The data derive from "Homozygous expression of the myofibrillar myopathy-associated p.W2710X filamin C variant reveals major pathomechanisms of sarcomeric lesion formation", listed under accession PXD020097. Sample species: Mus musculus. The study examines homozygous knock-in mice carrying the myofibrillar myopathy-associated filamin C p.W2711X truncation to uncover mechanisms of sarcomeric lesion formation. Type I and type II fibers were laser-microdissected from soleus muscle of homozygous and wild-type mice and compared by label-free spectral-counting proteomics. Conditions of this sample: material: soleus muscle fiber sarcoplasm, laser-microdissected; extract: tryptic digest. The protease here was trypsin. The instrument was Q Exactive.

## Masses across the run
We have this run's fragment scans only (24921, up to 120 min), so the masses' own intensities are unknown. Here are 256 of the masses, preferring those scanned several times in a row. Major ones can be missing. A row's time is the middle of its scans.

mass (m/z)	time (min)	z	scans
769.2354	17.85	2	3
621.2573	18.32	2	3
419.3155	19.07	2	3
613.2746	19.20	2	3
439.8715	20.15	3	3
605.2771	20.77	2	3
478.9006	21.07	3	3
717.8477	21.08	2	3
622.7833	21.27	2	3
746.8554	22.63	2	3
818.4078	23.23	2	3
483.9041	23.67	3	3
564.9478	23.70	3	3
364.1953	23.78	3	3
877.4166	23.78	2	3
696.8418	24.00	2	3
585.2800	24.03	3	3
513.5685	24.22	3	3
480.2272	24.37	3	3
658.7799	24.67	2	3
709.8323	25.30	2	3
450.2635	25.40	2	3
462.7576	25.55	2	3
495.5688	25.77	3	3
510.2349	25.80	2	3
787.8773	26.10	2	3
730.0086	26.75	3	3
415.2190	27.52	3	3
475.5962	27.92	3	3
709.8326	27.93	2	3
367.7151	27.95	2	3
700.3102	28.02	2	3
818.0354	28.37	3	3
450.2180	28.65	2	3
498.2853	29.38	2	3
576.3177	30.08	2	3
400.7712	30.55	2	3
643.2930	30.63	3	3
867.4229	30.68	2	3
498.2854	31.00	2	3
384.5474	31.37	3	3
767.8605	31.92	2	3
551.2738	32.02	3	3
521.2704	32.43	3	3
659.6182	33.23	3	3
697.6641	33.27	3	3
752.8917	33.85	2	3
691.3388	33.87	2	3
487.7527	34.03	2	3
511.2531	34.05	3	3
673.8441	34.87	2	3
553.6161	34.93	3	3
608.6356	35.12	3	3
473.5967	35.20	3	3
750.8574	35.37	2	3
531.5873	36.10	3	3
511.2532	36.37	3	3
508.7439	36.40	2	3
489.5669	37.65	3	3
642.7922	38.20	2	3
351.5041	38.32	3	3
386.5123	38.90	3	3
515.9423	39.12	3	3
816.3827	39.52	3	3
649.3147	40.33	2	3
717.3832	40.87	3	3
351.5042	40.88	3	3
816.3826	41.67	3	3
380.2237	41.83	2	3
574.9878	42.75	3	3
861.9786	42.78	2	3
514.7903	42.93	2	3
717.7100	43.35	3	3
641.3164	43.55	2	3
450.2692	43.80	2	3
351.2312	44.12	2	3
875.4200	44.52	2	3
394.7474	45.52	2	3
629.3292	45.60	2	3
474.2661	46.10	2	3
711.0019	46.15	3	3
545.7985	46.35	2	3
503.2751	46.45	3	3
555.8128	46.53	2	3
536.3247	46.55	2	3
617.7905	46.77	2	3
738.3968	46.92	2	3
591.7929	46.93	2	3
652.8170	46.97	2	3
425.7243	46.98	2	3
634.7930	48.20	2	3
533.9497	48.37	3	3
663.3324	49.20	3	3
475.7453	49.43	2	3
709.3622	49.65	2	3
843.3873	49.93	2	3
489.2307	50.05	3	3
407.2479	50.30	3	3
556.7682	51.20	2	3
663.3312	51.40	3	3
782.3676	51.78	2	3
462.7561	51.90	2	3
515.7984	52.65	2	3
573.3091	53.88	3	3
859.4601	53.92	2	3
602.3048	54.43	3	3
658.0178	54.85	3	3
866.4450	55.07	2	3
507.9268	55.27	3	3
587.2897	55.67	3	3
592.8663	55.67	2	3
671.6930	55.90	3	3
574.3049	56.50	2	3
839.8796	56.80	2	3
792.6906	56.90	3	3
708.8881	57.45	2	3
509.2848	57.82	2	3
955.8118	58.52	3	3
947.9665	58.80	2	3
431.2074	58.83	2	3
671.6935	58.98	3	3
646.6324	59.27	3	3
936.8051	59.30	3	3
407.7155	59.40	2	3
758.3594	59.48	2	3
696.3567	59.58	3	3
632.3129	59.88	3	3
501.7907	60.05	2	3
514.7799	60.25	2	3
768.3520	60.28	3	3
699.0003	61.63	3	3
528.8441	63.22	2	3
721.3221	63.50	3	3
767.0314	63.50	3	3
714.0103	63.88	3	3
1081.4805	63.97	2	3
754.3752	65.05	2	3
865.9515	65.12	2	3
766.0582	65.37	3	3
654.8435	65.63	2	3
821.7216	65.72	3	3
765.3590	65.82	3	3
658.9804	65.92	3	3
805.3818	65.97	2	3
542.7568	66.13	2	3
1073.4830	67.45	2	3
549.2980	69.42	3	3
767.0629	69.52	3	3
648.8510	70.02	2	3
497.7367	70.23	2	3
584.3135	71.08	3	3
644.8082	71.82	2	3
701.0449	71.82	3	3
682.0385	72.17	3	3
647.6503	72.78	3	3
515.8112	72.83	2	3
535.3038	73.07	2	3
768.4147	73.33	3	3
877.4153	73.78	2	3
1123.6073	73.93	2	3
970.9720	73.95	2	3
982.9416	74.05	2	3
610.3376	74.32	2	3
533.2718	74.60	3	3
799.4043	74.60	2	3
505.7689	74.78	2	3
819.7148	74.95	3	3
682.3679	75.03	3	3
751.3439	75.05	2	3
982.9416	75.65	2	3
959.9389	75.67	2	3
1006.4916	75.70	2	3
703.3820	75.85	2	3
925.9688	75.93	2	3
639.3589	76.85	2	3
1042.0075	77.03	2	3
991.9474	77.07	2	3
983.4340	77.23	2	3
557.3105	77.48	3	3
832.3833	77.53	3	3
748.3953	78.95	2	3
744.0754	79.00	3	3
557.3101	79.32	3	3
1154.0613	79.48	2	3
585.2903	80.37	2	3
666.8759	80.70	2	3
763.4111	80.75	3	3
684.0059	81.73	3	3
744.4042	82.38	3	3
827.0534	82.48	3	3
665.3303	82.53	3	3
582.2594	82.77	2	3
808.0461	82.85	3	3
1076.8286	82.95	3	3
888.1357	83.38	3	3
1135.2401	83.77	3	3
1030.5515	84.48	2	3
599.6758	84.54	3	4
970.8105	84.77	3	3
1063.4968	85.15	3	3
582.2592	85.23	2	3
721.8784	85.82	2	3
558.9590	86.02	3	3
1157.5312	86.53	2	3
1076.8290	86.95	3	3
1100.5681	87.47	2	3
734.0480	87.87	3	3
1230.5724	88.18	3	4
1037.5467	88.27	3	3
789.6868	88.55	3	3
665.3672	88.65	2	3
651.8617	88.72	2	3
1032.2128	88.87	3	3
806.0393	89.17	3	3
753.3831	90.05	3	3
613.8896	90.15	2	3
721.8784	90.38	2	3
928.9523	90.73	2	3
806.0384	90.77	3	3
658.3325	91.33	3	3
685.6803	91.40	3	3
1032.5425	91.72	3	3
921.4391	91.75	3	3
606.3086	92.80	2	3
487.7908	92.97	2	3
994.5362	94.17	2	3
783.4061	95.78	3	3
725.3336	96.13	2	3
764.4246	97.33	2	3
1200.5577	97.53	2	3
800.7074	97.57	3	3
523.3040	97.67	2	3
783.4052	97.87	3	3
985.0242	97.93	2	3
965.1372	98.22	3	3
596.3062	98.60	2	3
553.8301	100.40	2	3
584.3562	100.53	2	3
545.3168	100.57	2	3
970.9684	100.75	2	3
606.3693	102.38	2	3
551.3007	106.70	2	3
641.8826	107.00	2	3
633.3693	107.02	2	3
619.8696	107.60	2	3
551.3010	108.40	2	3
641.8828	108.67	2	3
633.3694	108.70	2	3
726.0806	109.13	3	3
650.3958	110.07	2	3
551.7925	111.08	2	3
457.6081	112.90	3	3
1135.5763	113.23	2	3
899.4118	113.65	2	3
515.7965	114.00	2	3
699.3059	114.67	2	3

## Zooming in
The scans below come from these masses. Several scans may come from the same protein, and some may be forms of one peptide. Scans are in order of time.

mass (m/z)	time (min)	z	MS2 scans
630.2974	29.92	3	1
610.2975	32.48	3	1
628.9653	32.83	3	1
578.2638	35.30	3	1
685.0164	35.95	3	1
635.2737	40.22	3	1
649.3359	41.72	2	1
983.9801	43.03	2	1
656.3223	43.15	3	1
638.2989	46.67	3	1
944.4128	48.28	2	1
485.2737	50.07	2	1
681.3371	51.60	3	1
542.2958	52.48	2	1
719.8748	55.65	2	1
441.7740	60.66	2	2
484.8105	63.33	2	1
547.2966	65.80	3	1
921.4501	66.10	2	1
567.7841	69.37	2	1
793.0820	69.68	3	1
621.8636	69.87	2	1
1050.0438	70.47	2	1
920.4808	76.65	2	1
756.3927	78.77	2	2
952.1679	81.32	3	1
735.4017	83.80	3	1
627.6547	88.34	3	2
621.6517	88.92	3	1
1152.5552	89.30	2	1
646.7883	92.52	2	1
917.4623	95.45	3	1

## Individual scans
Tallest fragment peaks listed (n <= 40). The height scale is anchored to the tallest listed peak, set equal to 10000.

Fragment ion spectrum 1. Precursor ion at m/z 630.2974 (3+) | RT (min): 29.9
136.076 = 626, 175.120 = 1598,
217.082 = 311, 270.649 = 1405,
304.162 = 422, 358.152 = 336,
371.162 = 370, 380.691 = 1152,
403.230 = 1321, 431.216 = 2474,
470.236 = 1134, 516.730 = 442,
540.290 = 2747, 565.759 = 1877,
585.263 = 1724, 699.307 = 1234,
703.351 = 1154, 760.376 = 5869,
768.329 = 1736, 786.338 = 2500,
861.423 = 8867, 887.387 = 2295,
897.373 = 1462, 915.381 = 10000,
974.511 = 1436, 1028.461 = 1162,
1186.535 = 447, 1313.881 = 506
Ions assigned: 175.120 y1 +R; 304.162 y2 +E; 403.230 y3 +V; 540.290 y4 +H; 270.649 y4++; 703.351 y5 +Y; 760.376 y6 +G; 380.691 y6++; 861.423 y7 +T; 431.216 y7++; 974.511 y8 +I; 470.236 b4; 585.263 b5 +D; 699.307 b7 +GG; 786.338 b8 +S; 915.381 b9 +E; 1028.461 b10 +I; 1186.535 b12 +TG; 768.329 b8-H2O; 897.373 b9-H2O; 887.387 a9; 217.082 internal TD; 358.152 internal GYH; 136.076 Imm-Y
Proposed peptide: RPTDDGGSEITGYHVER
Probability: 0.99

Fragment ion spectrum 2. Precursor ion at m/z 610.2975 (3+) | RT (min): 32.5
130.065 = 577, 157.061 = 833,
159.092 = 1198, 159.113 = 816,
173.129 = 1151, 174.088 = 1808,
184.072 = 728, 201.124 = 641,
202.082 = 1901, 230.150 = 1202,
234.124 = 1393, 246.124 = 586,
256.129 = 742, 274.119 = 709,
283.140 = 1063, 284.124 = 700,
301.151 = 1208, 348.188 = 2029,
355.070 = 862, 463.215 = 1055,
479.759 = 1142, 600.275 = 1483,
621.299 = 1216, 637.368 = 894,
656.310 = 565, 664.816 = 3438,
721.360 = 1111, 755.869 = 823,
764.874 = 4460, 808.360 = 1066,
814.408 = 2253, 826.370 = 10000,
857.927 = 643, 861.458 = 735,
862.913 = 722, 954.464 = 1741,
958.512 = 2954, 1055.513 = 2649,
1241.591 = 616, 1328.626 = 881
Ions assigned: 348.188 y4; 463.215 y5 +D; 600.275 y6 +H; 826.370 y8 +PE; 954.464 y9 +K; 1055.513 y10 +T; 1241.591 y11 +W; 621.299 y11++; 1328.626 y12 +S; 664.816 y12++; 721.360 y13++ +L; 764.874 y14++ +S; 814.408 y15++ +V; 857.927 y16++ +S; 202.082 b2 +NS; 301.151 b3 +V; 808.360 y8-H2O; 755.869 y14-H2O++; 184.072 b2-H2O; 283.140 b3-H2O; 284.124 b3-NH3; 174.088 a2; 173.129 internal SL-CO; 201.124 internal SL; 230.150 internal TK; 246.124 internal SW-CO; 274.119 internal SW; 159.092 Imm-W
Proposed peptide: NSVSLSWTKPEHDGGSK
Probability: 0.99

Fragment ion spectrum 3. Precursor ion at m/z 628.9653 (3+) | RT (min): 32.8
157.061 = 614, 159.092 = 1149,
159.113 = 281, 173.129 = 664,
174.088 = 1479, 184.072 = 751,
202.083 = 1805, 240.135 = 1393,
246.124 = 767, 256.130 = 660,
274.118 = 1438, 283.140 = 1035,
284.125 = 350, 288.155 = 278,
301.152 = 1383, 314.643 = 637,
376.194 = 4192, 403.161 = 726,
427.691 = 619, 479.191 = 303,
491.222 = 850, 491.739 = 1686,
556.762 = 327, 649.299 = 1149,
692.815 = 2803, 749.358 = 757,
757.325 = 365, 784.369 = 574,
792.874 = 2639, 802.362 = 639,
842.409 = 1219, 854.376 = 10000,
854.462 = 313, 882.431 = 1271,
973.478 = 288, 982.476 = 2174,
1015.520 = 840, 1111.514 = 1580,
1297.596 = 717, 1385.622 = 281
Ions assigned: 376.194 y4; 491.222 y5 +D; 314.643 y6++ +H; 757.325 y7 +E; 854.376 y8 +P; 427.691 y8++; 982.476 y9 +K; 491.739 y9++; 1111.514 y10 +E; 1297.596 y11 +W; 649.299 y11++; 692.815 y12++ +S; 749.358 y13++ +L; 792.874 y14++ +S; 842.409 y15++ +V; 202.083 b2 +NS; 301.152 b3 +V; 784.369 y14-NH3++; 184.072 b2-H2O; 283.140 b3-H2O; 284.125 b3-NH3; 174.088 a2; 246.124 internal SW-CO; 274.118 internal SW; 288.155 internal SLS; 403.161 internal SWE; 479.191 internal PEHD; 159.092 Imm-W
Proposed peptide: NSVSLSWEKPEHDGGSR
Probability: 0.99

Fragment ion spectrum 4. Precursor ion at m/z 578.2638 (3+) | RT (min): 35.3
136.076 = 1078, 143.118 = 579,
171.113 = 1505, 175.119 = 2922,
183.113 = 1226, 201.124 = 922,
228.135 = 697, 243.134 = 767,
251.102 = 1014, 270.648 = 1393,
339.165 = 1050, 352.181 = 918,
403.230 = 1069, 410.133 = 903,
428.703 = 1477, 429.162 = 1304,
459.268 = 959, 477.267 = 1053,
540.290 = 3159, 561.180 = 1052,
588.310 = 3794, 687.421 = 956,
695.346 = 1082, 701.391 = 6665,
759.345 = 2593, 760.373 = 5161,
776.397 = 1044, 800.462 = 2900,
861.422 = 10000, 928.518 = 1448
Relative to scan 1, the neutral mass is about 156.10 Da lighter. Recurring here: scan 1's y1, y3, y4, y4++, y6 and y7. Shifted by that mass: that scan's b5 to 429.162 (b4 here).
Ions assigned: 175.119 y1 +R; 403.230 y3 +VE; 540.290 y4 +H; 270.648 y4++; 352.181 y5++ +Y; 760.373 y6 +G; 861.422 y7 +T; 429.162 b4; 171.113 a2; 243.134 internal EI; 136.076 Imm-Y
Proposed peptide: PTDDGGSEITGYHVER
Probability: 0.90

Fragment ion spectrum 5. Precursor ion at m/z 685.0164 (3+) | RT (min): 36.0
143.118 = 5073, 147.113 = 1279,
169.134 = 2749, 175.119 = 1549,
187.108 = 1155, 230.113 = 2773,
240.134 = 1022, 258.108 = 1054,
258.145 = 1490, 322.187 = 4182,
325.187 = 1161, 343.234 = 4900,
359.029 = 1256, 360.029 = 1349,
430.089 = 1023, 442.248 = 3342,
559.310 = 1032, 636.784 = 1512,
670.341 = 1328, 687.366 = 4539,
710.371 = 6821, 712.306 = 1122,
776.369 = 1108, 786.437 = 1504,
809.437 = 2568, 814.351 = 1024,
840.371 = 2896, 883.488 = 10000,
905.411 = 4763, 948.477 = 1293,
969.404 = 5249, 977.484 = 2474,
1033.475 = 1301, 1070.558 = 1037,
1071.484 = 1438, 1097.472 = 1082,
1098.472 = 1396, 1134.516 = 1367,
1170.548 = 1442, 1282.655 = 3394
Ions assigned: 147.113 y1 +K; 343.234 y3 +PV; 559.310 y5 +SE; 687.366 y6 +Q; 786.437 y7 +V; 883.488 y8 +P; 442.248 y8++; 1282.655 y12; 977.484 y18++; 187.108 b2 +VS; 258.145 b3 +A; 1170.548 b11; 670.341 y6-NH3; 240.134 b3-H2O; 325.187 internal PVQ
Proposed peptide: VSAVNHYGK[Formyl]GEPVQSEPVK
Probability: 0.85

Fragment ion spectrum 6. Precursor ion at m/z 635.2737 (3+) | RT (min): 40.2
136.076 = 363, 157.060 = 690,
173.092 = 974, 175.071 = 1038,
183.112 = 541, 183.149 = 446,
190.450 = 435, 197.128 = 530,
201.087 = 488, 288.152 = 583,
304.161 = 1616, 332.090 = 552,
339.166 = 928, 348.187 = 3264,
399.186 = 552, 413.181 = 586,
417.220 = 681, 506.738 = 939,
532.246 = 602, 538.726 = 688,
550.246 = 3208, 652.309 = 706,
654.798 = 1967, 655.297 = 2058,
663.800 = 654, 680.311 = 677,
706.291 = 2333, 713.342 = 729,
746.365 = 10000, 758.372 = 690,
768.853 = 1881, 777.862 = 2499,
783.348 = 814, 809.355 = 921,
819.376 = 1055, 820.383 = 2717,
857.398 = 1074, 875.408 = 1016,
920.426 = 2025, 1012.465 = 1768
Ions assigned: 348.187 y4; 550.246 y6 +SD; 746.365 y8 +PV; 875.408 y9 +E; 1012.465 y10 +H; 506.738 y10++; 663.800 y12++ +QW; 713.342 y13++ +V; 777.862 y14++ +E; 857.398 y9-H2O; 654.798 y12-H2O++; 655.297 y12-NH3++; 768.853 y14-H2O++; 332.090 b3-H2O; 175.071 a2; 197.128 internal PV; 399.186 internal PVSD
Proposed peptide: DSM[Oxidation]EVQWHEPVSDGGSK
Probability: 0.99

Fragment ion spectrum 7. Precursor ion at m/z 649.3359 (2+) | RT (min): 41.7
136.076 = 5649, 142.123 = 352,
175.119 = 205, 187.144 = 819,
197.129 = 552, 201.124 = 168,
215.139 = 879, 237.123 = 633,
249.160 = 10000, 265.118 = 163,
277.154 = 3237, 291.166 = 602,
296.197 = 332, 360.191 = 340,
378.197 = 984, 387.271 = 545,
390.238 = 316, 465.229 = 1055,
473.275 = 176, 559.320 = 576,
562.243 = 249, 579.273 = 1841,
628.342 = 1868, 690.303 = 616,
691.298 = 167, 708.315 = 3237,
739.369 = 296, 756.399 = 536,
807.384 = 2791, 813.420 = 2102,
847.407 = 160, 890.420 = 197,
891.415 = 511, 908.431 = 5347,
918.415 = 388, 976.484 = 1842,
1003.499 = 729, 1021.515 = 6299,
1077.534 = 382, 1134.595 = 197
Ions assigned: 291.166 y3 +GSK; 378.197 y4 +S; 465.229 y5 +S; 579.273 y6 +N; 708.315 y7 +E; 807.384 y8 +V; 908.431 y9 +T; 1021.515 y10 +L; 1134.595 y11 +I; 277.154 b2 +YI; 390.238 b3 +L; 360.191 y4-H2O; 562.243 y6-NH3; 690.303 y7-H2O; 890.420 y9-H2O; 1003.499 y10-H2O; 473.275 b4-H2O; 249.160 a2; 187.144 internal LT-CO; 197.129 internal LT-H2O; 201.124 internal TV; 215.139 internal LT; 136.076 Imm-Y
Proposed peptide: YILTVENSSGSK
Probability: 0.99

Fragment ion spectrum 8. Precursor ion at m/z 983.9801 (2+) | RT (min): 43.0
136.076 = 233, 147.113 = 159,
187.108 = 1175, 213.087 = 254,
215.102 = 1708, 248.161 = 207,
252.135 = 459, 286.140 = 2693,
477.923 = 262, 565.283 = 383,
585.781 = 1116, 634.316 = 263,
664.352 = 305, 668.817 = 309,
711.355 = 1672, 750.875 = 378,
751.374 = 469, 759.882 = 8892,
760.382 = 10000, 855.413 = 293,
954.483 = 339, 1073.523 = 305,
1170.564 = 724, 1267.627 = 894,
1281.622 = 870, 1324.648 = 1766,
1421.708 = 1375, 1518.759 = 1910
Ions assigned: 147.113 y1 +K; 248.161 y2 +T; 565.283 y5 +TDT; 664.352 y6 +V; 1073.523 y10; 1267.627 y12 +PP; 634.316 y12++; 1324.648 y13 +G; 1421.708 y14 +P; 711.355 y14++; 1518.759 y15 +P; 759.882 y15++; 215.102 b2 +DV; 286.140 b3 +A; 855.413 y8-NH3; 750.875 y15-H2O++; 751.374 y15-NH3++; 187.108 a2; 252.135 internal PPG; 136.076 Imm-Y; 760.382 y15++ isotope
Proposed peptide: DVAYPPGPPSNAHVTDTTK
Probability: 0.99

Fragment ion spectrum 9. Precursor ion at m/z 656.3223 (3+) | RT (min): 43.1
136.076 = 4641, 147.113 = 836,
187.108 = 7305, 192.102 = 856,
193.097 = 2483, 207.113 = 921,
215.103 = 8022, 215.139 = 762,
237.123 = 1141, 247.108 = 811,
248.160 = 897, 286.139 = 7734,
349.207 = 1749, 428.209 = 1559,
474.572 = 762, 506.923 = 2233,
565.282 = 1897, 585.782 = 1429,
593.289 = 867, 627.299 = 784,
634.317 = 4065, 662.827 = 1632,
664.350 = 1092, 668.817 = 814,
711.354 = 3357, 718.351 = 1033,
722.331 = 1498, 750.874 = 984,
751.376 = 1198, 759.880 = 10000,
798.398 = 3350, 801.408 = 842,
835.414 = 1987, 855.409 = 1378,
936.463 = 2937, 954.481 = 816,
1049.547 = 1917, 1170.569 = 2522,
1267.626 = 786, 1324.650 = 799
Same neutral mass as scan 8, in a different charge state and at about the same time. Recurring here: scan 8's y2, y5, y6, y12, y12++, y13, y14++ and y15++.
Ions assigned: 147.113 y1 +K; 248.160 y2 +T; 349.207 y3 +T; 565.282 y5 +TD; 664.350 y6 +V; 801.408 y7 +H; 1170.569 y11; 1267.626 y12 +P; 634.317 y12++; 1324.650 y13 +G; 662.827 y13++; 711.354 y14++ +P; 759.880 y15++ +P; 215.103 b2 +DV; 286.139 b3 +A; 428.209 y8-NH3++; 750.874 y15-H2O++; 187.108 a2; 136.076 Imm-Y; 751.376 y15-H2O++ isotope
Proposed peptide: DVAYPPGPPSNAHVTDTTK
Probability: 0.99

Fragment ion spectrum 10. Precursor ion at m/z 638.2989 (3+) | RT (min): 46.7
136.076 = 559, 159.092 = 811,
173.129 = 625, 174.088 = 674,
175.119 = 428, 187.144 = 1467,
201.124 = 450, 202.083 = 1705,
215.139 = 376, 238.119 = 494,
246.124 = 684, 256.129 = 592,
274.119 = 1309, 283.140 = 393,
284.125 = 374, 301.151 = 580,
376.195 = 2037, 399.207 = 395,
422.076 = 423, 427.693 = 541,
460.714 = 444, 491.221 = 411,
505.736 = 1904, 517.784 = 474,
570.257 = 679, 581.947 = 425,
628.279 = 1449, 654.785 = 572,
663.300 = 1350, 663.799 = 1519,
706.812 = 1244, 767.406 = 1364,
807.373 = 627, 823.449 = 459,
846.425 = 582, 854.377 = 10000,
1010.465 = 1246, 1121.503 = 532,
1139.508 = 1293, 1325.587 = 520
Relative to scan 3, this peptide measures about 28.00 Da heavier. Recurring here: scan 3's b2, b3, y4, y5, y8 and y8++. Shifted by that mass, divided by the ion's charge: scan 3's y9 to 1010.465, y9++ to 505.736, y10 to 1139.508, y11 to 1325.587, y11++ to 663.300.
Ions assigned: 175.119 y1 +R; 376.195 y4 +GGS; 491.221 y5 +D; 628.279 y6 +H; 854.377 y8 +PE; 427.693 y8++; 1010.465 y9 +K[Formyl]; 505.736 y9++; 1139.508 y10 +E; 570.257 y10++; 1325.587 y11 +W; 663.300 y11++; 706.812 y12++ +S; 202.083 b2 +NS; 301.151 b3 +V; 1121.503 y10-H2O; 654.785 y11-NH3++; 283.140 b3-H2O; 284.125 b3-NH3; 174.088 a2; 173.129 internal SL-CO; 201.124 internal SL; 246.124 internal SW-CO; 274.119 internal SW; 159.092 Imm-W; 663.799 y11++ isotope
Proposed peptide: NSVSLSWEK[Formyl]PEHDGGSR
Probability: 0.90

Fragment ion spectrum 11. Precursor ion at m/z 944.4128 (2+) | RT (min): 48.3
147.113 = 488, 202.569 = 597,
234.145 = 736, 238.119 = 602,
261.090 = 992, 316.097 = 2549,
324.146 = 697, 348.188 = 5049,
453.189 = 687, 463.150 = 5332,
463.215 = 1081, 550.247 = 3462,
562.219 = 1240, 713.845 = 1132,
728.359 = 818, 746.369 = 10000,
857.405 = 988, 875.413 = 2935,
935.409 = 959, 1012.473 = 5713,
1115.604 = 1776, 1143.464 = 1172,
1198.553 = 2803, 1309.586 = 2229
Relative to scan 6, the neutral mass is about 15.99 Da lighter. The peaks in common include scan 6's y4, y6, y8, y9 and y10.
Ions assigned: 147.113 y1 +K; 234.145 y2 +S; 348.188 y4 +GG; 463.215 y5 +D; 550.247 y6 +S; 746.369 y8 +PV; 875.413 y9 +E; 1012.473 y10 +H; 1198.553 y11 +W; 463.150 b4; 562.219 b5 +V; 728.359 y8-H2O; 857.405 y9-H2O; 1309.586 y12-NH3; 316.097 b3-H2O; 935.409 precursor-H2O++; 261.090 internal ME; 324.146 internal WH; 453.189 internal WHE
Proposed peptide: DSMEVQWHEPVSDGGSK
Probability: 0.99

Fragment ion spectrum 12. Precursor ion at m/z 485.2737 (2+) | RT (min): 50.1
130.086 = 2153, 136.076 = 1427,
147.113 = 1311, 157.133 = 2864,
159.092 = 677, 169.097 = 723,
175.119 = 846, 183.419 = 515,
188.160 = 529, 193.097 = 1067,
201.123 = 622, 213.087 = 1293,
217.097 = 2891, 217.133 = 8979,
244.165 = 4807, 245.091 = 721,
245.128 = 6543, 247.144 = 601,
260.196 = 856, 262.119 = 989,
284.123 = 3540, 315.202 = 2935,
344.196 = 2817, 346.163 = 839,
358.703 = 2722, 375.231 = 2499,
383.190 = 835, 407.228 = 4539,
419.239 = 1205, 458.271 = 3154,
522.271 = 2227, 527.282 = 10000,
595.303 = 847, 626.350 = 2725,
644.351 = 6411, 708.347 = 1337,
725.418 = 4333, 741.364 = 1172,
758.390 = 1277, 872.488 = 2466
Ions assigned: 147.113 y1 +K; 244.165 y2 +P; 315.202 y3 +A; 527.282 y5 +PD; 626.350 y6 +V; 725.418 y7 +V; 872.488 y8 +F; 245.128 b2 +PF; 344.196 b3 +V; 130.086 y1-NH3; 217.133 a2; 169.097 internal AP; 213.087 internal PD; 247.144 internal FV; 284.123 internal PDA; 383.190 internal VPDA
Proposed peptide: PFVVPDAPK
Probability: 0.99

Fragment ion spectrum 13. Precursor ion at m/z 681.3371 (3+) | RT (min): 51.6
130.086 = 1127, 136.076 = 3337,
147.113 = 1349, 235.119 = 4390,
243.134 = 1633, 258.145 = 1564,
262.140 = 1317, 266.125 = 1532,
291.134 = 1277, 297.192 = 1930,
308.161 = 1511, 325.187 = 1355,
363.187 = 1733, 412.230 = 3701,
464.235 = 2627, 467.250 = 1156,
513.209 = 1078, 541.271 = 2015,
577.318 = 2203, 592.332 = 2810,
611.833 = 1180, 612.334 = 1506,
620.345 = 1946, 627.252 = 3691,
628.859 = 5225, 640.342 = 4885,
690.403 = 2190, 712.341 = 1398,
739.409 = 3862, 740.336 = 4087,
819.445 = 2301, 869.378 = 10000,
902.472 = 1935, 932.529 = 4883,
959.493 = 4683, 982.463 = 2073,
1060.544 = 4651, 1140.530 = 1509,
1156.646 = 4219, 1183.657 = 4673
Ions assigned: 147.113 y1 +K; 412.230 y3 +HQ; 541.271 y4 +E; 640.342 y5 +V; 739.409 y6 +V; 902.472 y7 +Y; 959.493 y8 +G; 1060.544 y9 +T; 235.119 b2 +PH; 513.209 b4 +YD; 627.252 b6 +GG; 740.336 b7 +L; 869.378 b8 +E; 982.463 b9 +I; 1140.530 b11 +TG; 130.086 y1-NH3; 258.145 y2-NH3; 712.341 a7; 243.134 internal LE; 266.125 internal HQ; 136.076 Imm-Y
Proposed peptide: PHYDGGLEITGYVVEHQK
Probability: 0.99

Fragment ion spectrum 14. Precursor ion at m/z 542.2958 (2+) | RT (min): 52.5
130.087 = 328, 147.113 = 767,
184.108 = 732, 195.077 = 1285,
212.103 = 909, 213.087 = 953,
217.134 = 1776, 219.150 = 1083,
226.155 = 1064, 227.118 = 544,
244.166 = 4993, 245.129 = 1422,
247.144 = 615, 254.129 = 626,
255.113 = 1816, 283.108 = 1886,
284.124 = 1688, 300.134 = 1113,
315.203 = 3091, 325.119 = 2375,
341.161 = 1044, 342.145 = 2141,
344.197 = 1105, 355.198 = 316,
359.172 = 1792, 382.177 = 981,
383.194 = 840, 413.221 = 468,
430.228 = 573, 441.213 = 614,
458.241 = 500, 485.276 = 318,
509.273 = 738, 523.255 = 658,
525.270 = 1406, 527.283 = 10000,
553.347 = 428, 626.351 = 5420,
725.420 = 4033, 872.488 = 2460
Compared with scan 12, this peptide measures about 114.04 Da heavier. Shared peaks include scan 12's y1, y2, y3, y5, y6, y7 and y8. Shifted by that mass: that scan's b2 to 359.172 (b3 here), b3 to 458.241 (b4 here).
Ions assigned: 147.113 y1 +K; 244.166 y2 +P; 315.203 y3 +A; 430.228 y4 +D; 527.283 y5 +P; 626.351 y6 +V; 725.420 y7 +V; 872.488 y8 +F; 485.276 y9++ +P; 212.103 b2 +NP; 359.172 b3 +F; 458.241 b4 +V; 130.087 y1-NH3; 226.155 y2-H2O; 509.273 y5-H2O; 195.077 b2-NH3; 341.161 b3-H2O; 342.145 b3-NH3; 441.213 b4-NH3; 184.108 a2; 213.087 internal PD; 217.134 internal PF-CO; 219.150 internal FV-CO; 245.129 internal PF; 247.144 internal FV; 284.124 internal PDA; 344.197 internal PFV; 383.194 internal VPDA
Proposed peptide: NPFVVPDAPK
Probability: 0.99

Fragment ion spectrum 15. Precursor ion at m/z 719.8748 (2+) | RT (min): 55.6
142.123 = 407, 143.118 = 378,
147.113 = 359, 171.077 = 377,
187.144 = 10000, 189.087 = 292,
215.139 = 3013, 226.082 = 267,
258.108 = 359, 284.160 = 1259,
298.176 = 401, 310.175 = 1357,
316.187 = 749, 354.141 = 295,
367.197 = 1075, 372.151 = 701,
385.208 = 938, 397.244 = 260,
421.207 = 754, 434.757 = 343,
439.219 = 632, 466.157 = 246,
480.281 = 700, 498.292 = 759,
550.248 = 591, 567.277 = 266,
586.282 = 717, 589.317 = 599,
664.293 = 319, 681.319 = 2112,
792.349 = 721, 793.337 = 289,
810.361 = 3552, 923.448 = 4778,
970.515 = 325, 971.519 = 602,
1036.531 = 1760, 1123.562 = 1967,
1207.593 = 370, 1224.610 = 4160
Ions assigned: 147.113 y1 +K; 310.175 y2 +Y; 439.219 y3 +E; 567.277 y4 +Q; 681.319 y5 +N; 810.361 y6 +E; 923.448 y7 +I; 1036.531 y8 +L; 1123.562 y9 +S; 1224.610 y10 +T; 215.139 b2 +TI; 316.187 b3 +T; 421.207 y3-H2O; 550.248 y4-NH3; 664.293 y5-NH3; 792.349 y6-H2O; 793.337 y6-NH3; 1207.593 y10-NH3; 298.176 b3-H2O; 385.208 b4-H2O; 498.292 b5-H2O; 187.144 a2; 171.077 internal TS-H2O; 189.087 internal TS; 258.108 internal QE; 354.141 internal ENQ-H2O; 372.151 internal ENQ
Proposed peptide: TITSLIENQEYK
Probability: 0.99

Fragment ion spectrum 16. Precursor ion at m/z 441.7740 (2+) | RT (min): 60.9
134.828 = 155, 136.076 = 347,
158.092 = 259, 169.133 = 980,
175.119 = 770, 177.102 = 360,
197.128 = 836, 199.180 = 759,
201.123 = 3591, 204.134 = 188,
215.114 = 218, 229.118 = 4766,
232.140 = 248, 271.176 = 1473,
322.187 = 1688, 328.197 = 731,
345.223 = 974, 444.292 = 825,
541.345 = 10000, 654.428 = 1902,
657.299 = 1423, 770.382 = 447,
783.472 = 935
Ions assigned: 175.119 y1 +R; 232.140 y2 +G; 345.223 y3 +L; 444.292 y4 +V; 541.345 y5 +P; 271.176 y5++; 654.428 y6 +I; 783.472 y7 +E; 229.118 b2 +VE; 158.092 y1-NH3; 215.114 y2-NH3; 328.197 y3-NH3; 201.123 a2; 169.133 internal PV-CO; 197.128 internal PV
Proposed peptide: VEIPVLGR
Probability: 0.99

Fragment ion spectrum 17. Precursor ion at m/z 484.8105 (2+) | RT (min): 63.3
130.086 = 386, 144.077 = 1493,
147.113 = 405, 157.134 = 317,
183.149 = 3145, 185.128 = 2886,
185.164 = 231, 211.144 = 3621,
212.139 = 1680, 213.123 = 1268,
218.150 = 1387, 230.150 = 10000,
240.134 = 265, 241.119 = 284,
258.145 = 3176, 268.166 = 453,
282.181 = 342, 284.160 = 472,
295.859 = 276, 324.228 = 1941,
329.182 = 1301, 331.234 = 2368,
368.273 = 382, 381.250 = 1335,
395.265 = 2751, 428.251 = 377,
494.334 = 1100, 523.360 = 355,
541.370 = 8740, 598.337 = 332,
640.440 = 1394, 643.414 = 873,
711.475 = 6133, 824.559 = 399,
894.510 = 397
Ions assigned: 147.113 y1 +K; 218.150 y2 +A; 331.234 y3 +I; 541.370 y5 +PI; 640.440 y6 +V; 711.475 y7 +A; 824.559 y8 +L; 258.145 b2 +[Carbamidomethyl]-SL; 329.182 b3 +A; 428.251 b4 +V; 130.086 y1-NH3; 240.134 b2-H2O; 230.150 a2; 157.134 internal LA-CO; 183.149 internal PI-CO; 185.128 internal LA; 211.144 internal PI; 268.166 internal AVP; 324.228 internal PII; 381.250 internal LAVP; 395.265 internal PIIA
Proposed peptide: [Carbamidomethyl]-SLAVPIIAK
Probability: 0.85

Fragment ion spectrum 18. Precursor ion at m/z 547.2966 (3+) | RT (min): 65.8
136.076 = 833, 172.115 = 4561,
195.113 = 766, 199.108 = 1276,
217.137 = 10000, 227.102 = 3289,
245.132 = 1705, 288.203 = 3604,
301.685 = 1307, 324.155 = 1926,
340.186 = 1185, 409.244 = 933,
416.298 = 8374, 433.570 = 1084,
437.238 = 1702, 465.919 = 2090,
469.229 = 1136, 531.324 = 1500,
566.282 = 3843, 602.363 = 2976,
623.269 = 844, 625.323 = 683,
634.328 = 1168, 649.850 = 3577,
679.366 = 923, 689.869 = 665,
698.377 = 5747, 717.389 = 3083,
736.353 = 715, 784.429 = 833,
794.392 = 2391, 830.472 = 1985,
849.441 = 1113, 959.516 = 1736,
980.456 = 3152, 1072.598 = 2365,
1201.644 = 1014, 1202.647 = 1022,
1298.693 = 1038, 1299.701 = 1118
Ions assigned: 416.298 y3 +LRK; 531.324 y4 +D; 602.363 y5 +A; 301.685 y5++; 717.389 y6 +D; 830.472 y7 +L; 959.516 y8 +E; 1072.598 y9 +I; 1201.644 y10 +E; 1298.693 y11 +P; 649.850 y11++; 433.570 y11+++; 698.377 y12++ +P; 465.919 y12+++; 245.132 b2 +ML; 689.869 y12-NH3++; 217.137 a2; 195.113 internal PP; 199.108 internal PE-CO; 227.102 internal PE; 324.155 internal PPE; 340.186 internal PEI; 437.238 internal LPPE; 469.229 internal PEIE; 566.282 internal PPEIE; 679.366 internal PPEIEL; 1202.647 y10 isotope; 1299.701 y11 isotope
Proposed peptide: MLPPEIELDADLRK
Probability: 0.99

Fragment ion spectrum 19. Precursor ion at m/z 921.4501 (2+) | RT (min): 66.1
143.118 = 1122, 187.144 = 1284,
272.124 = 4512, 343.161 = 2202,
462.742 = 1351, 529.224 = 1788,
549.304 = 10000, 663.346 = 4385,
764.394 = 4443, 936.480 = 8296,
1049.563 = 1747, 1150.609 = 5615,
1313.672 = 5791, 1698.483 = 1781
Ions assigned: 549.304 y5; 663.346 y6 +N; 764.394 y7 +T; 936.480 y9 +TA; 1049.563 y10 +I; 1150.609 y11 +T; 1313.672 y12 +Y; 272.124 b2 +K[Formyl]D; 343.161 b3 +A; 529.224 b5 +GE
Proposed peptide: K[Formyl]DAGEYTITATNPFGTK
Probability: 0.65
Alternative assignments: [Formyl]-KDAGEYTITATNPFGTK, 0.25
Localization is not certain.

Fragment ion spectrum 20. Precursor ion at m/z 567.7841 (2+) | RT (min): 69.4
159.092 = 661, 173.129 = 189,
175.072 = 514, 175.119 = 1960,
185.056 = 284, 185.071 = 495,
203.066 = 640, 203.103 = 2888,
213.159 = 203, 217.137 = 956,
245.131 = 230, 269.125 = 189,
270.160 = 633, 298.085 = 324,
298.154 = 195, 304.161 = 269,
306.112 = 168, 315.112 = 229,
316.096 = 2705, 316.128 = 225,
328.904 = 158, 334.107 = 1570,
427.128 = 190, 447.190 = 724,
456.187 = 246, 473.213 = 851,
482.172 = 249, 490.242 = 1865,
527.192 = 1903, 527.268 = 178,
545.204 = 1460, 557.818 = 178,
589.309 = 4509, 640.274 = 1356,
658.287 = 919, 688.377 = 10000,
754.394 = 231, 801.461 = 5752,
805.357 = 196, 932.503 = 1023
Ions assigned: 175.119 y1 +R; 304.161 y2 +E; 490.242 y3 +W; 589.309 y4 +V; 688.377 y5 +V; 801.461 y6 +I; 932.503 y7 +M; 203.066 b2 +DS; 334.107 b3 +M; 447.190 b4 +I; 473.213 y3-NH3; 185.056 b2-H2O; 316.096 b3-H2O; 175.072 a2; 306.112 a3; 213.159 internal IV; 217.137 internal MI-CO; 245.131 internal MI; 316.128 internal WE; 159.092 Imm-W
Proposed peptide: DSMIVVWER
Probability: 0.99

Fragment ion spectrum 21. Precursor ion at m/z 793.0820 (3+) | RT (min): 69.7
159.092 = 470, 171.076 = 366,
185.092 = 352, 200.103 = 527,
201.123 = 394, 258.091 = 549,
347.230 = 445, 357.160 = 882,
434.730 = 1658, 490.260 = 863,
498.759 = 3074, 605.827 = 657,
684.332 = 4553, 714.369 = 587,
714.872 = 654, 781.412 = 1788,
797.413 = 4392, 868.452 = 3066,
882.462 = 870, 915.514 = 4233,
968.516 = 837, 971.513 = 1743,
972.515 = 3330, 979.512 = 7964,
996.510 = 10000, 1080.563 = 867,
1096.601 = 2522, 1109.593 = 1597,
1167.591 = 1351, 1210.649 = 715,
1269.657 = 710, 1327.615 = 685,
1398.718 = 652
Ions assigned: 347.230 y3 +TVK; 781.412 y7; 882.462 y8 +T; 979.512 y9 +P; 490.260 y9++; 1080.563 y10 +T; 1167.591 y11 +S; 684.332 b6; 797.413 b7 +I; 868.452 b8 +A; 434.730 b8++; 996.510 b9 +Q; 498.759 b9++; 1109.593 b10 +I; 1210.649 b11 +T; 605.827 b11++; 1398.718 b13 +ST; 915.514 y9-CH4SO; 201.123 a2; 968.516 a9; 185.092 internal PS; 200.103 internal AQ
Proposed peptide: DIRPSDIAQITSTPTSSM[Oxidation]LTVK
Probability: 0.99

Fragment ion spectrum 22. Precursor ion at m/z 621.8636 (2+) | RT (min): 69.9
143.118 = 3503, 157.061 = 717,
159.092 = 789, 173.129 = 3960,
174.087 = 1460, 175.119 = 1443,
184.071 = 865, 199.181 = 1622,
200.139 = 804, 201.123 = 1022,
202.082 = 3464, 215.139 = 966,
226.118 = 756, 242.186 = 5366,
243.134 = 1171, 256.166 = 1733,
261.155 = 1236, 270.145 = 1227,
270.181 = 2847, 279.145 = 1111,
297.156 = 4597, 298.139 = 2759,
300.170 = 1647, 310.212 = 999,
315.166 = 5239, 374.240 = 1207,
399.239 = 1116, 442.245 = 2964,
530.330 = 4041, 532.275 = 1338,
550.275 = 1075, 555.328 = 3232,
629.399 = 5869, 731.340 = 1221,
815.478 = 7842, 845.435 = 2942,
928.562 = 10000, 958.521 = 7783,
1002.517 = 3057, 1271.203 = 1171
Ions assigned: 261.155 y2 +NK; 374.240 y3 +L; 530.330 y4 +K[Formyl]; 629.399 y5 +V; 815.478 y6 +W; 928.562 y7 +L; 202.082 b2 +NS; 315.166 b3 +I; 184.071 b2-H2O; 297.156 b3-H2O; 298.139 b3-NH3; 174.087 a2; 173.129 internal SI-CO; 201.123 internal SI; 242.186 internal K[Formyl]L-CO; 256.166 internal VK[Formyl]; 270.181 internal K[Formyl]L; 300.170 internal LW; 399.239 internal LWV; 442.245 internal WVK[Formyl]; 555.328 internal LWVK[Formyl]; 159.092 Imm-W
Proposed peptide: NSILWVK[Formyl]LNK
Probability: 0.90

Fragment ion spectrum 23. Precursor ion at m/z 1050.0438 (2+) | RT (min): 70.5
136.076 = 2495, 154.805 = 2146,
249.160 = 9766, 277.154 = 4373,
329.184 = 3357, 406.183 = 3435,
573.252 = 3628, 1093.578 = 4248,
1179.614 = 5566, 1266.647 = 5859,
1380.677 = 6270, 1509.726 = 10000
Ions assigned: 1179.614 y11; 1266.647 y12 +S; 1380.677 y13 +N; 1509.726 y14 +E; 277.154 b2 +YI; 249.160 a2; 136.076 Imm-Y
Proposed peptide: YILTVENSSGSK[Formyl]SAFVNVR
Probability: 0.30

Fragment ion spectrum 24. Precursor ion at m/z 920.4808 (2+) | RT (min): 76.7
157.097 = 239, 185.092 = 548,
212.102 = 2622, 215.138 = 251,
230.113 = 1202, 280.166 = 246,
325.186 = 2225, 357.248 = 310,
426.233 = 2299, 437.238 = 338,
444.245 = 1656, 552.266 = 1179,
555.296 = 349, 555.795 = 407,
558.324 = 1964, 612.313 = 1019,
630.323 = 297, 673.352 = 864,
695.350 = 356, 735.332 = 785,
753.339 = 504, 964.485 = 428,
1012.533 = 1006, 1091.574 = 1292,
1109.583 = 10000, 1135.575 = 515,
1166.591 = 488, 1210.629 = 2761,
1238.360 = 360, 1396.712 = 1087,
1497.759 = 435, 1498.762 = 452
Ions assigned: 357.248 y3 +PIK; 558.324 y6 +GGS; 673.352 y7 +D; 1012.533 y10 +PLE; 1109.583 y11 +P; 555.296 y11++; 1210.629 y12 +T; 1396.712 y13 +W; 1497.759 y14 +T; 230.113 b2 +[Carbamidomethyl]-AT; 444.245 b4 +LT; 630.323 b5 +W; 1091.574 y11-H2O; 212.102 b2-H2O; 325.186 b3-H2O; 426.233 b4-H2O; 612.313 b5-H2O; 157.097 internal SP-CO; 185.092 internal SP; 215.138 internal TL; 437.238 internal PPLE; 552.266 internal PPLED; 555.795 y11++ isotope; 1498.762 y14 isotope
Proposed peptide: [Carbamidomethyl]-ATLTWTPPLEDGGSPIK
Probability: 0.70

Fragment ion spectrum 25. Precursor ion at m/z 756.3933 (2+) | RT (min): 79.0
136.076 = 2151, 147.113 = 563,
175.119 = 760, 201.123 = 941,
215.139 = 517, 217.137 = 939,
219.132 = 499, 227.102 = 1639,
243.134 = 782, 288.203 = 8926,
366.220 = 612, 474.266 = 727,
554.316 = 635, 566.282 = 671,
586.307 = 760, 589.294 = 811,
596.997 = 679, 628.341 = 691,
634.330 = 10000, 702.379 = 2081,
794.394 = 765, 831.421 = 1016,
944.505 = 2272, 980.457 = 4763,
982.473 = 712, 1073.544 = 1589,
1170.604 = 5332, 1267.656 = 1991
Compared with scan 18, this peptide measures about 128.10 Da lighter. Moved by the same mass: scan 18's y3 to 288.203 (y2 here), y5 to 474.266 (y4 here), y6 to 589.294 (y5 here), y7 to 702.379 (y6 here), y8 to 831.421 (y7 here).
Ions assigned: 175.119 y1 +R; 288.203 y2 +L; 474.266 y4 +AD; 589.294 y5 +D; 702.379 y6 +L; 831.421 y7 +E; 944.505 y8 +I; 1073.544 y9 +E; 1170.604 y10 +P; 1267.656 y11 +P; 634.330 y11++; 217.137 a2; 215.139 internal EI-CO; 227.102 internal PE; 243.134 internal EI; 566.282 internal PPEIE
Proposed peptide: MLPPEIELDADLR
Probability: 0.99

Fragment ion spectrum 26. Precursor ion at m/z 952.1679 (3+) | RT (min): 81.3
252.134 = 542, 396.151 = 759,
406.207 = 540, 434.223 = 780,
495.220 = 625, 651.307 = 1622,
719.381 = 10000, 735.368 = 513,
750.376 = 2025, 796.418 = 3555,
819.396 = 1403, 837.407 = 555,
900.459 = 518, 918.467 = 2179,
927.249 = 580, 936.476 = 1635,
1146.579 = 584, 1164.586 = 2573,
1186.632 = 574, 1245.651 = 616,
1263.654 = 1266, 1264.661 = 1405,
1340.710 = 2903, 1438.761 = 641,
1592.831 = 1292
Ions assigned: 434.223 y4; 1186.632 y11; 1340.710 y13 +PG; 719.381 y14++ +P; 796.418 y16++ +PG; 396.151 b3 +EEH; 495.220 b4 +V; 651.307 b5 +K[Formyl]; 750.376 b6 +V; 837.407 b7 +S; 936.476 b8 +V; 1164.586 b10 +LD; 1263.654 b11 +V; 819.396 b7-H2O; 918.467 b8-H2O; 1146.579 b10-H2O; 1245.651 b11-H2O; 252.134 internal PGP; 406.207 internal PGPPG; 1264.661 b11 isotope
Proposed peptide: EEHVK[Formyl]VSVLDVPGPPGPIEISNVSAEK
Probability: 0.40

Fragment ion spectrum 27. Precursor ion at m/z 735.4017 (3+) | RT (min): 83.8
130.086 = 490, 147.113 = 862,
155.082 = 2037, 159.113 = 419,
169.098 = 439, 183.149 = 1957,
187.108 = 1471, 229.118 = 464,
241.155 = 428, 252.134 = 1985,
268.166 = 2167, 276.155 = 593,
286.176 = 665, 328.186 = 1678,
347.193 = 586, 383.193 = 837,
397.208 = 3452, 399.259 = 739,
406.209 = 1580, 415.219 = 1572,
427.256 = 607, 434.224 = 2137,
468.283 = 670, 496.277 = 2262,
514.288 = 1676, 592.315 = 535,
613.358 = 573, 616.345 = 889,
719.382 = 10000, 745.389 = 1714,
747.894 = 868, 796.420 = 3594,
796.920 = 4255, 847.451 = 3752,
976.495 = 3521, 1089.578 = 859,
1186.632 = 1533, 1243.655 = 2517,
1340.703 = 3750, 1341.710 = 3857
Ions assigned: 147.113 y1 +K; 276.155 y2 +E; 347.193 y3 +A; 434.224 y4 +S; 847.451 y8; 976.495 y9 +E; 1089.578 y10 +I; 1186.632 y11 +P; 1243.655 y12 +G; 1340.703 y13 +P; 719.382 y14++ +P; 747.894 y15++ +G; 796.420 y16++ +P; 187.108 b2 +VS; 286.176 b3 +V; 399.259 b4 +L; 514.288 b5 +D; 613.358 b6 +V; 130.086 y1-NH3; 169.098 b2-H2O; 268.166 b3-H2O; 496.277 b5-H2O; 159.113 a2; 155.082 internal PG; 229.118 internal LD; 252.134 internal PGP; 328.186 internal VLD; 397.208 internal GPIE; 406.209 internal PGPPG; 415.219 internal SVLD; 427.256 internal VLDV; 796.920 y16++ isotope; 1341.710 y13 isotope
Proposed peptide: VSVLDVPGPPGPIEISNVSAEK
Probability: 0.99

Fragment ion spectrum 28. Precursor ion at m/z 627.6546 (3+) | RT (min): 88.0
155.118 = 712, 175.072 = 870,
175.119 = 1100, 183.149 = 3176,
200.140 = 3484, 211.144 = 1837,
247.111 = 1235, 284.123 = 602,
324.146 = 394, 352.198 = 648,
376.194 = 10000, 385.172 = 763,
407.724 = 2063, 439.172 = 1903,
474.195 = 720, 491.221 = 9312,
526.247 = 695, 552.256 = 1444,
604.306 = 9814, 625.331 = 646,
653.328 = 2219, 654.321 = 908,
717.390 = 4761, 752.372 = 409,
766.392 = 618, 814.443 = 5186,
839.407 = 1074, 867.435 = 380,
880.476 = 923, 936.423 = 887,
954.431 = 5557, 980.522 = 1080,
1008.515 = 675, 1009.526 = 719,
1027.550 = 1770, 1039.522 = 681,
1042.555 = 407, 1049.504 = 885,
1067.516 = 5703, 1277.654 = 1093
Ions assigned: 175.119 y1 +R; 376.194 y4 +GGS; 491.221 y5 +D; 604.306 y6 +I; 717.390 y7 +L; 814.443 y8 +P; 407.724 y8++; 1042.555 y10 +DL; 653.328 b6; 839.407 b7 +W; 954.431 b8 +D; 1067.516 b9 +L; 1277.654 b11 +PL; 474.195 y5-NH3; 284.123 b3-H2O; 385.172 b4-H2O; 936.423 b8-H2O; 1049.504 b9-H2O; 175.072 a2; 625.331 a6; 1039.522 a9; 183.149 internal LP-CO; 211.144 internal LP; 324.146 internal HW; 352.198 internal TLH; 439.172 internal HWD; 552.256 internal LHWD
Proposed peptide: DSVTLHWDLPLIDGGSR
Probability: 0.99

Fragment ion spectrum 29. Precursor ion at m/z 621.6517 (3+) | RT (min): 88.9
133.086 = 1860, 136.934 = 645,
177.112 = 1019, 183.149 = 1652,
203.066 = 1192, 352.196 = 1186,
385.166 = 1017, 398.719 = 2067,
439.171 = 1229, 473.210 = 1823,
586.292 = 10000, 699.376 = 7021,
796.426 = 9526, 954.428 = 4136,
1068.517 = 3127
Ions assigned: 473.210 y5; 586.292 y6 +I; 699.376 y7 +L; 796.426 y8 +P; 398.719 y8++; 203.066 b2 +DS; 954.428 b8; 385.166 b4-H2O; 352.196 internal TLH; 439.171 internal HWD
Proposed peptide: DSVTLHWDLPLID[Dehydrated]GGSR
Probability: 0.30
Alternative assignments: DSVTLHWDLPLIDGGS[Dehydrated]R, 0.10
Localization is not certain.

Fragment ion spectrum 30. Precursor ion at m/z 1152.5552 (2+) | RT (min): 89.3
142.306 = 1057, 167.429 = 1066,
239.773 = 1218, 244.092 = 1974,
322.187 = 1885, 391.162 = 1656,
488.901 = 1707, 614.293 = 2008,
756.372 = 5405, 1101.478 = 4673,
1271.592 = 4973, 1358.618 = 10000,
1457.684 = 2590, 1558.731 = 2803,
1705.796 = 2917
Ions assigned: 322.187 y2 +FR; 614.293 y4 +YE; 756.372 y6 +AA; 1101.478 y9 +TED; 1271.592 y11 +GL; 1358.618 y12 +S; 1457.684 y13 +V; 1558.731 y14 +T; 1705.796 y15 +F; 244.092 internal EN; 391.162 internal NEF
Proposed peptide: ILENEFTVSGLTEDAAYEFR
Probability: 0.90

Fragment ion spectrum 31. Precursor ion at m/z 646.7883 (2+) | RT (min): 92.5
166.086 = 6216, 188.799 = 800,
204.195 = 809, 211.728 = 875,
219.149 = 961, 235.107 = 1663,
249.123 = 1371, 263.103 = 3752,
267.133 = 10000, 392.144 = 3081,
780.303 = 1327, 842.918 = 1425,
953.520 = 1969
Ions assigned: 166.086 y1 +F; 267.133 y2 +T; 263.103 b2 +FD; 392.144 b3 +E; 780.303 b7; 249.123 y2-H2O; 235.107 a2
Proposed peptide: FDEVSSDFVTF
Probability: 0.99

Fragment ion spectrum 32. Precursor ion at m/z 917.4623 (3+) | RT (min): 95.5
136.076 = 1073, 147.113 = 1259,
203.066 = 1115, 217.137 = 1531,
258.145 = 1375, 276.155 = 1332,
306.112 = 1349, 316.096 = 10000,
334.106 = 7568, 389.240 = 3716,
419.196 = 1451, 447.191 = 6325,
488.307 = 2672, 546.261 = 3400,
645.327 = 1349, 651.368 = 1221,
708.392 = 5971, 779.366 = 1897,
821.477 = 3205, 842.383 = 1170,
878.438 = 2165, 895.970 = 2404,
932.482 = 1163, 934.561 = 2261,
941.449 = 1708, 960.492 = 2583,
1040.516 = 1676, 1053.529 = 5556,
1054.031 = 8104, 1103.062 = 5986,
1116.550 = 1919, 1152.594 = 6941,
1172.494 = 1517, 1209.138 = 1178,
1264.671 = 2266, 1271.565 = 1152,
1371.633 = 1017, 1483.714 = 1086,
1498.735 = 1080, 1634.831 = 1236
Against scan 20, the neutral mass is about 1615.81 Da heavier. The peaks in common include scan 20's b2, b3 and b4.
Ions assigned: 147.113 y1 +K; 276.155 y2 +E; 389.240 y3 +L; 488.307 y4 +V; 651.368 y5 +Y; 708.392 y6 +G; 821.477 y7 +L; 934.561 y8 +I; 1264.671 y12; 1634.831 y16; 895.970 y17++ +R; 960.492 y18++ +E; 1053.529 y19++ +W; 1103.062 y20++ +V; 1152.594 y21++ +V; 1209.138 y22++ +I; 203.066 b2 +DS; 334.106 b3 +M; 447.191 b4 +I; 546.261 b5 +V; 645.327 b6 +V; 1116.550 b9 +WER; 258.145 y2-H2O; 316.096 b3-H2O; 306.112 a3; 419.196 a4; 136.076 Imm-Y; 1054.031 y19++ isotope
Proposed peptide: DSMIVVWERPASDGGSEILGYVLEK
Probability: 0.99

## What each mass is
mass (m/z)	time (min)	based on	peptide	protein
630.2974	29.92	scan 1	RPTDDGGSEITGYHVER	Ttn
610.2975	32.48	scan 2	NSVSLSWTKPEHDGGSK	Ttn
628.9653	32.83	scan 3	NSVSLSWEKPEHDGGSR	Ttn
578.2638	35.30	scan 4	PTDDGGSEITGYHVER	Ttn
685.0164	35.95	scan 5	VSAVNHYGK[Formyl]GEPVQSEPVK	Ttn
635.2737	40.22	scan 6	DSM[Oxidation]EVQWHEPVSDGGSK	Ttn
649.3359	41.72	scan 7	YILTVENSSGSK	Ttn
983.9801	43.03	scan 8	DVAYPPGPPSNAHVTDTTK	Ttn
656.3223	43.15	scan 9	DVAYPPGPPSNAHVTDTTK	Ttn
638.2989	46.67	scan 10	NSVSLSWEK[Formyl]PEHDGGSR	Ttn
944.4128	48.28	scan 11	DSMEVQWHEPVSDGGSK	Ttn
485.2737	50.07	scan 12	PFVVPDAPK	Ttn
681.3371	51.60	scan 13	PHYDGGLEITGYVVEHQK	Ttn
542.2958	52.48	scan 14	NPFVVPDAPK	Ttn
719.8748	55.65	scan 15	TITSLIENQEYK	Ttn
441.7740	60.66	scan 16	VEIPVLGR	Ttn
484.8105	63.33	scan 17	[Carbamidomethyl]-SLAVPIIAK	Ttn
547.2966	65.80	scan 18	MLPPEIELDADLRK	Ttn
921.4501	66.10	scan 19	K[Formyl]DAGEYTITATNPFGTK (site uncertain)	Ttn
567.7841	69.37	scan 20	DSMIVVWER	Ttn
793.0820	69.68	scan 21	DIRPSDIAQITSTPTSSM[Oxidation]LTVK	Ttn
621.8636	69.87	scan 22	NSILWVK[Formyl]LNK	Ttn
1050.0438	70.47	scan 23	YILTVENSSGSK[Formyl]SAFVNVR (only a guess)	Ttn, if the peptide is right
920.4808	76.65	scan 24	[Carbamidomethyl]-ATLTWTPPLEDGGSPIK (uncertain)	Ttn, if the peptide is right
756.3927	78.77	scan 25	MLPPEIELDADLR	Ttn
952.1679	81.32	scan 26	EEHVK[Formyl]VSVLDVPGPPGPIEISNVSAEK (only a guess)	Ttn, if the peptide is right
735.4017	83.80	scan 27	VSVLDVPGPPGPIEISNVSAEK	Ttn
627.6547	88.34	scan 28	DSVTLHWDLPLIDGGSR	Ttn
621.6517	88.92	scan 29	DSVTLHWDLPLID[Dehydrated]GGSR (only a guess)	Ttn, if the peptide is right
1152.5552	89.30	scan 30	ILENEFTVSGLTEDAAYEFR	Ttn
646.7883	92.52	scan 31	FDEVSSDFVTF	Ttn
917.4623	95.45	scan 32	DSMIVVWERPASDGGSEILGYVLEK	Ttn

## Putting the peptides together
- Scans 1, 2, 3, 4, 5, 6, 7, 8, 9, 10, 11, 12, 13, 14, 15, 16, 17, 18, 19, 20, 21, 22, 25, 27, 28, 30, 31 and 32: 25 peptides of Titin (Ttn, A2ASS6). These scans cover residues 22208-22229, 22234-22250, 22256-22277, 22335-22353, 22383-22399, 22457-22475, 22485-22502, 22671-22687, 22874-22881, 22957-22967, 23200-23219, 23606-23617, 23644-23657, 23718-23729, 23852-23868, 24144-24160, 24172-24181, 24521-24530, 24540-24564, 24934-24950 and 25005-25013 of its 35213 residues. Scans 23, 24, 26 and 29 may belong here too.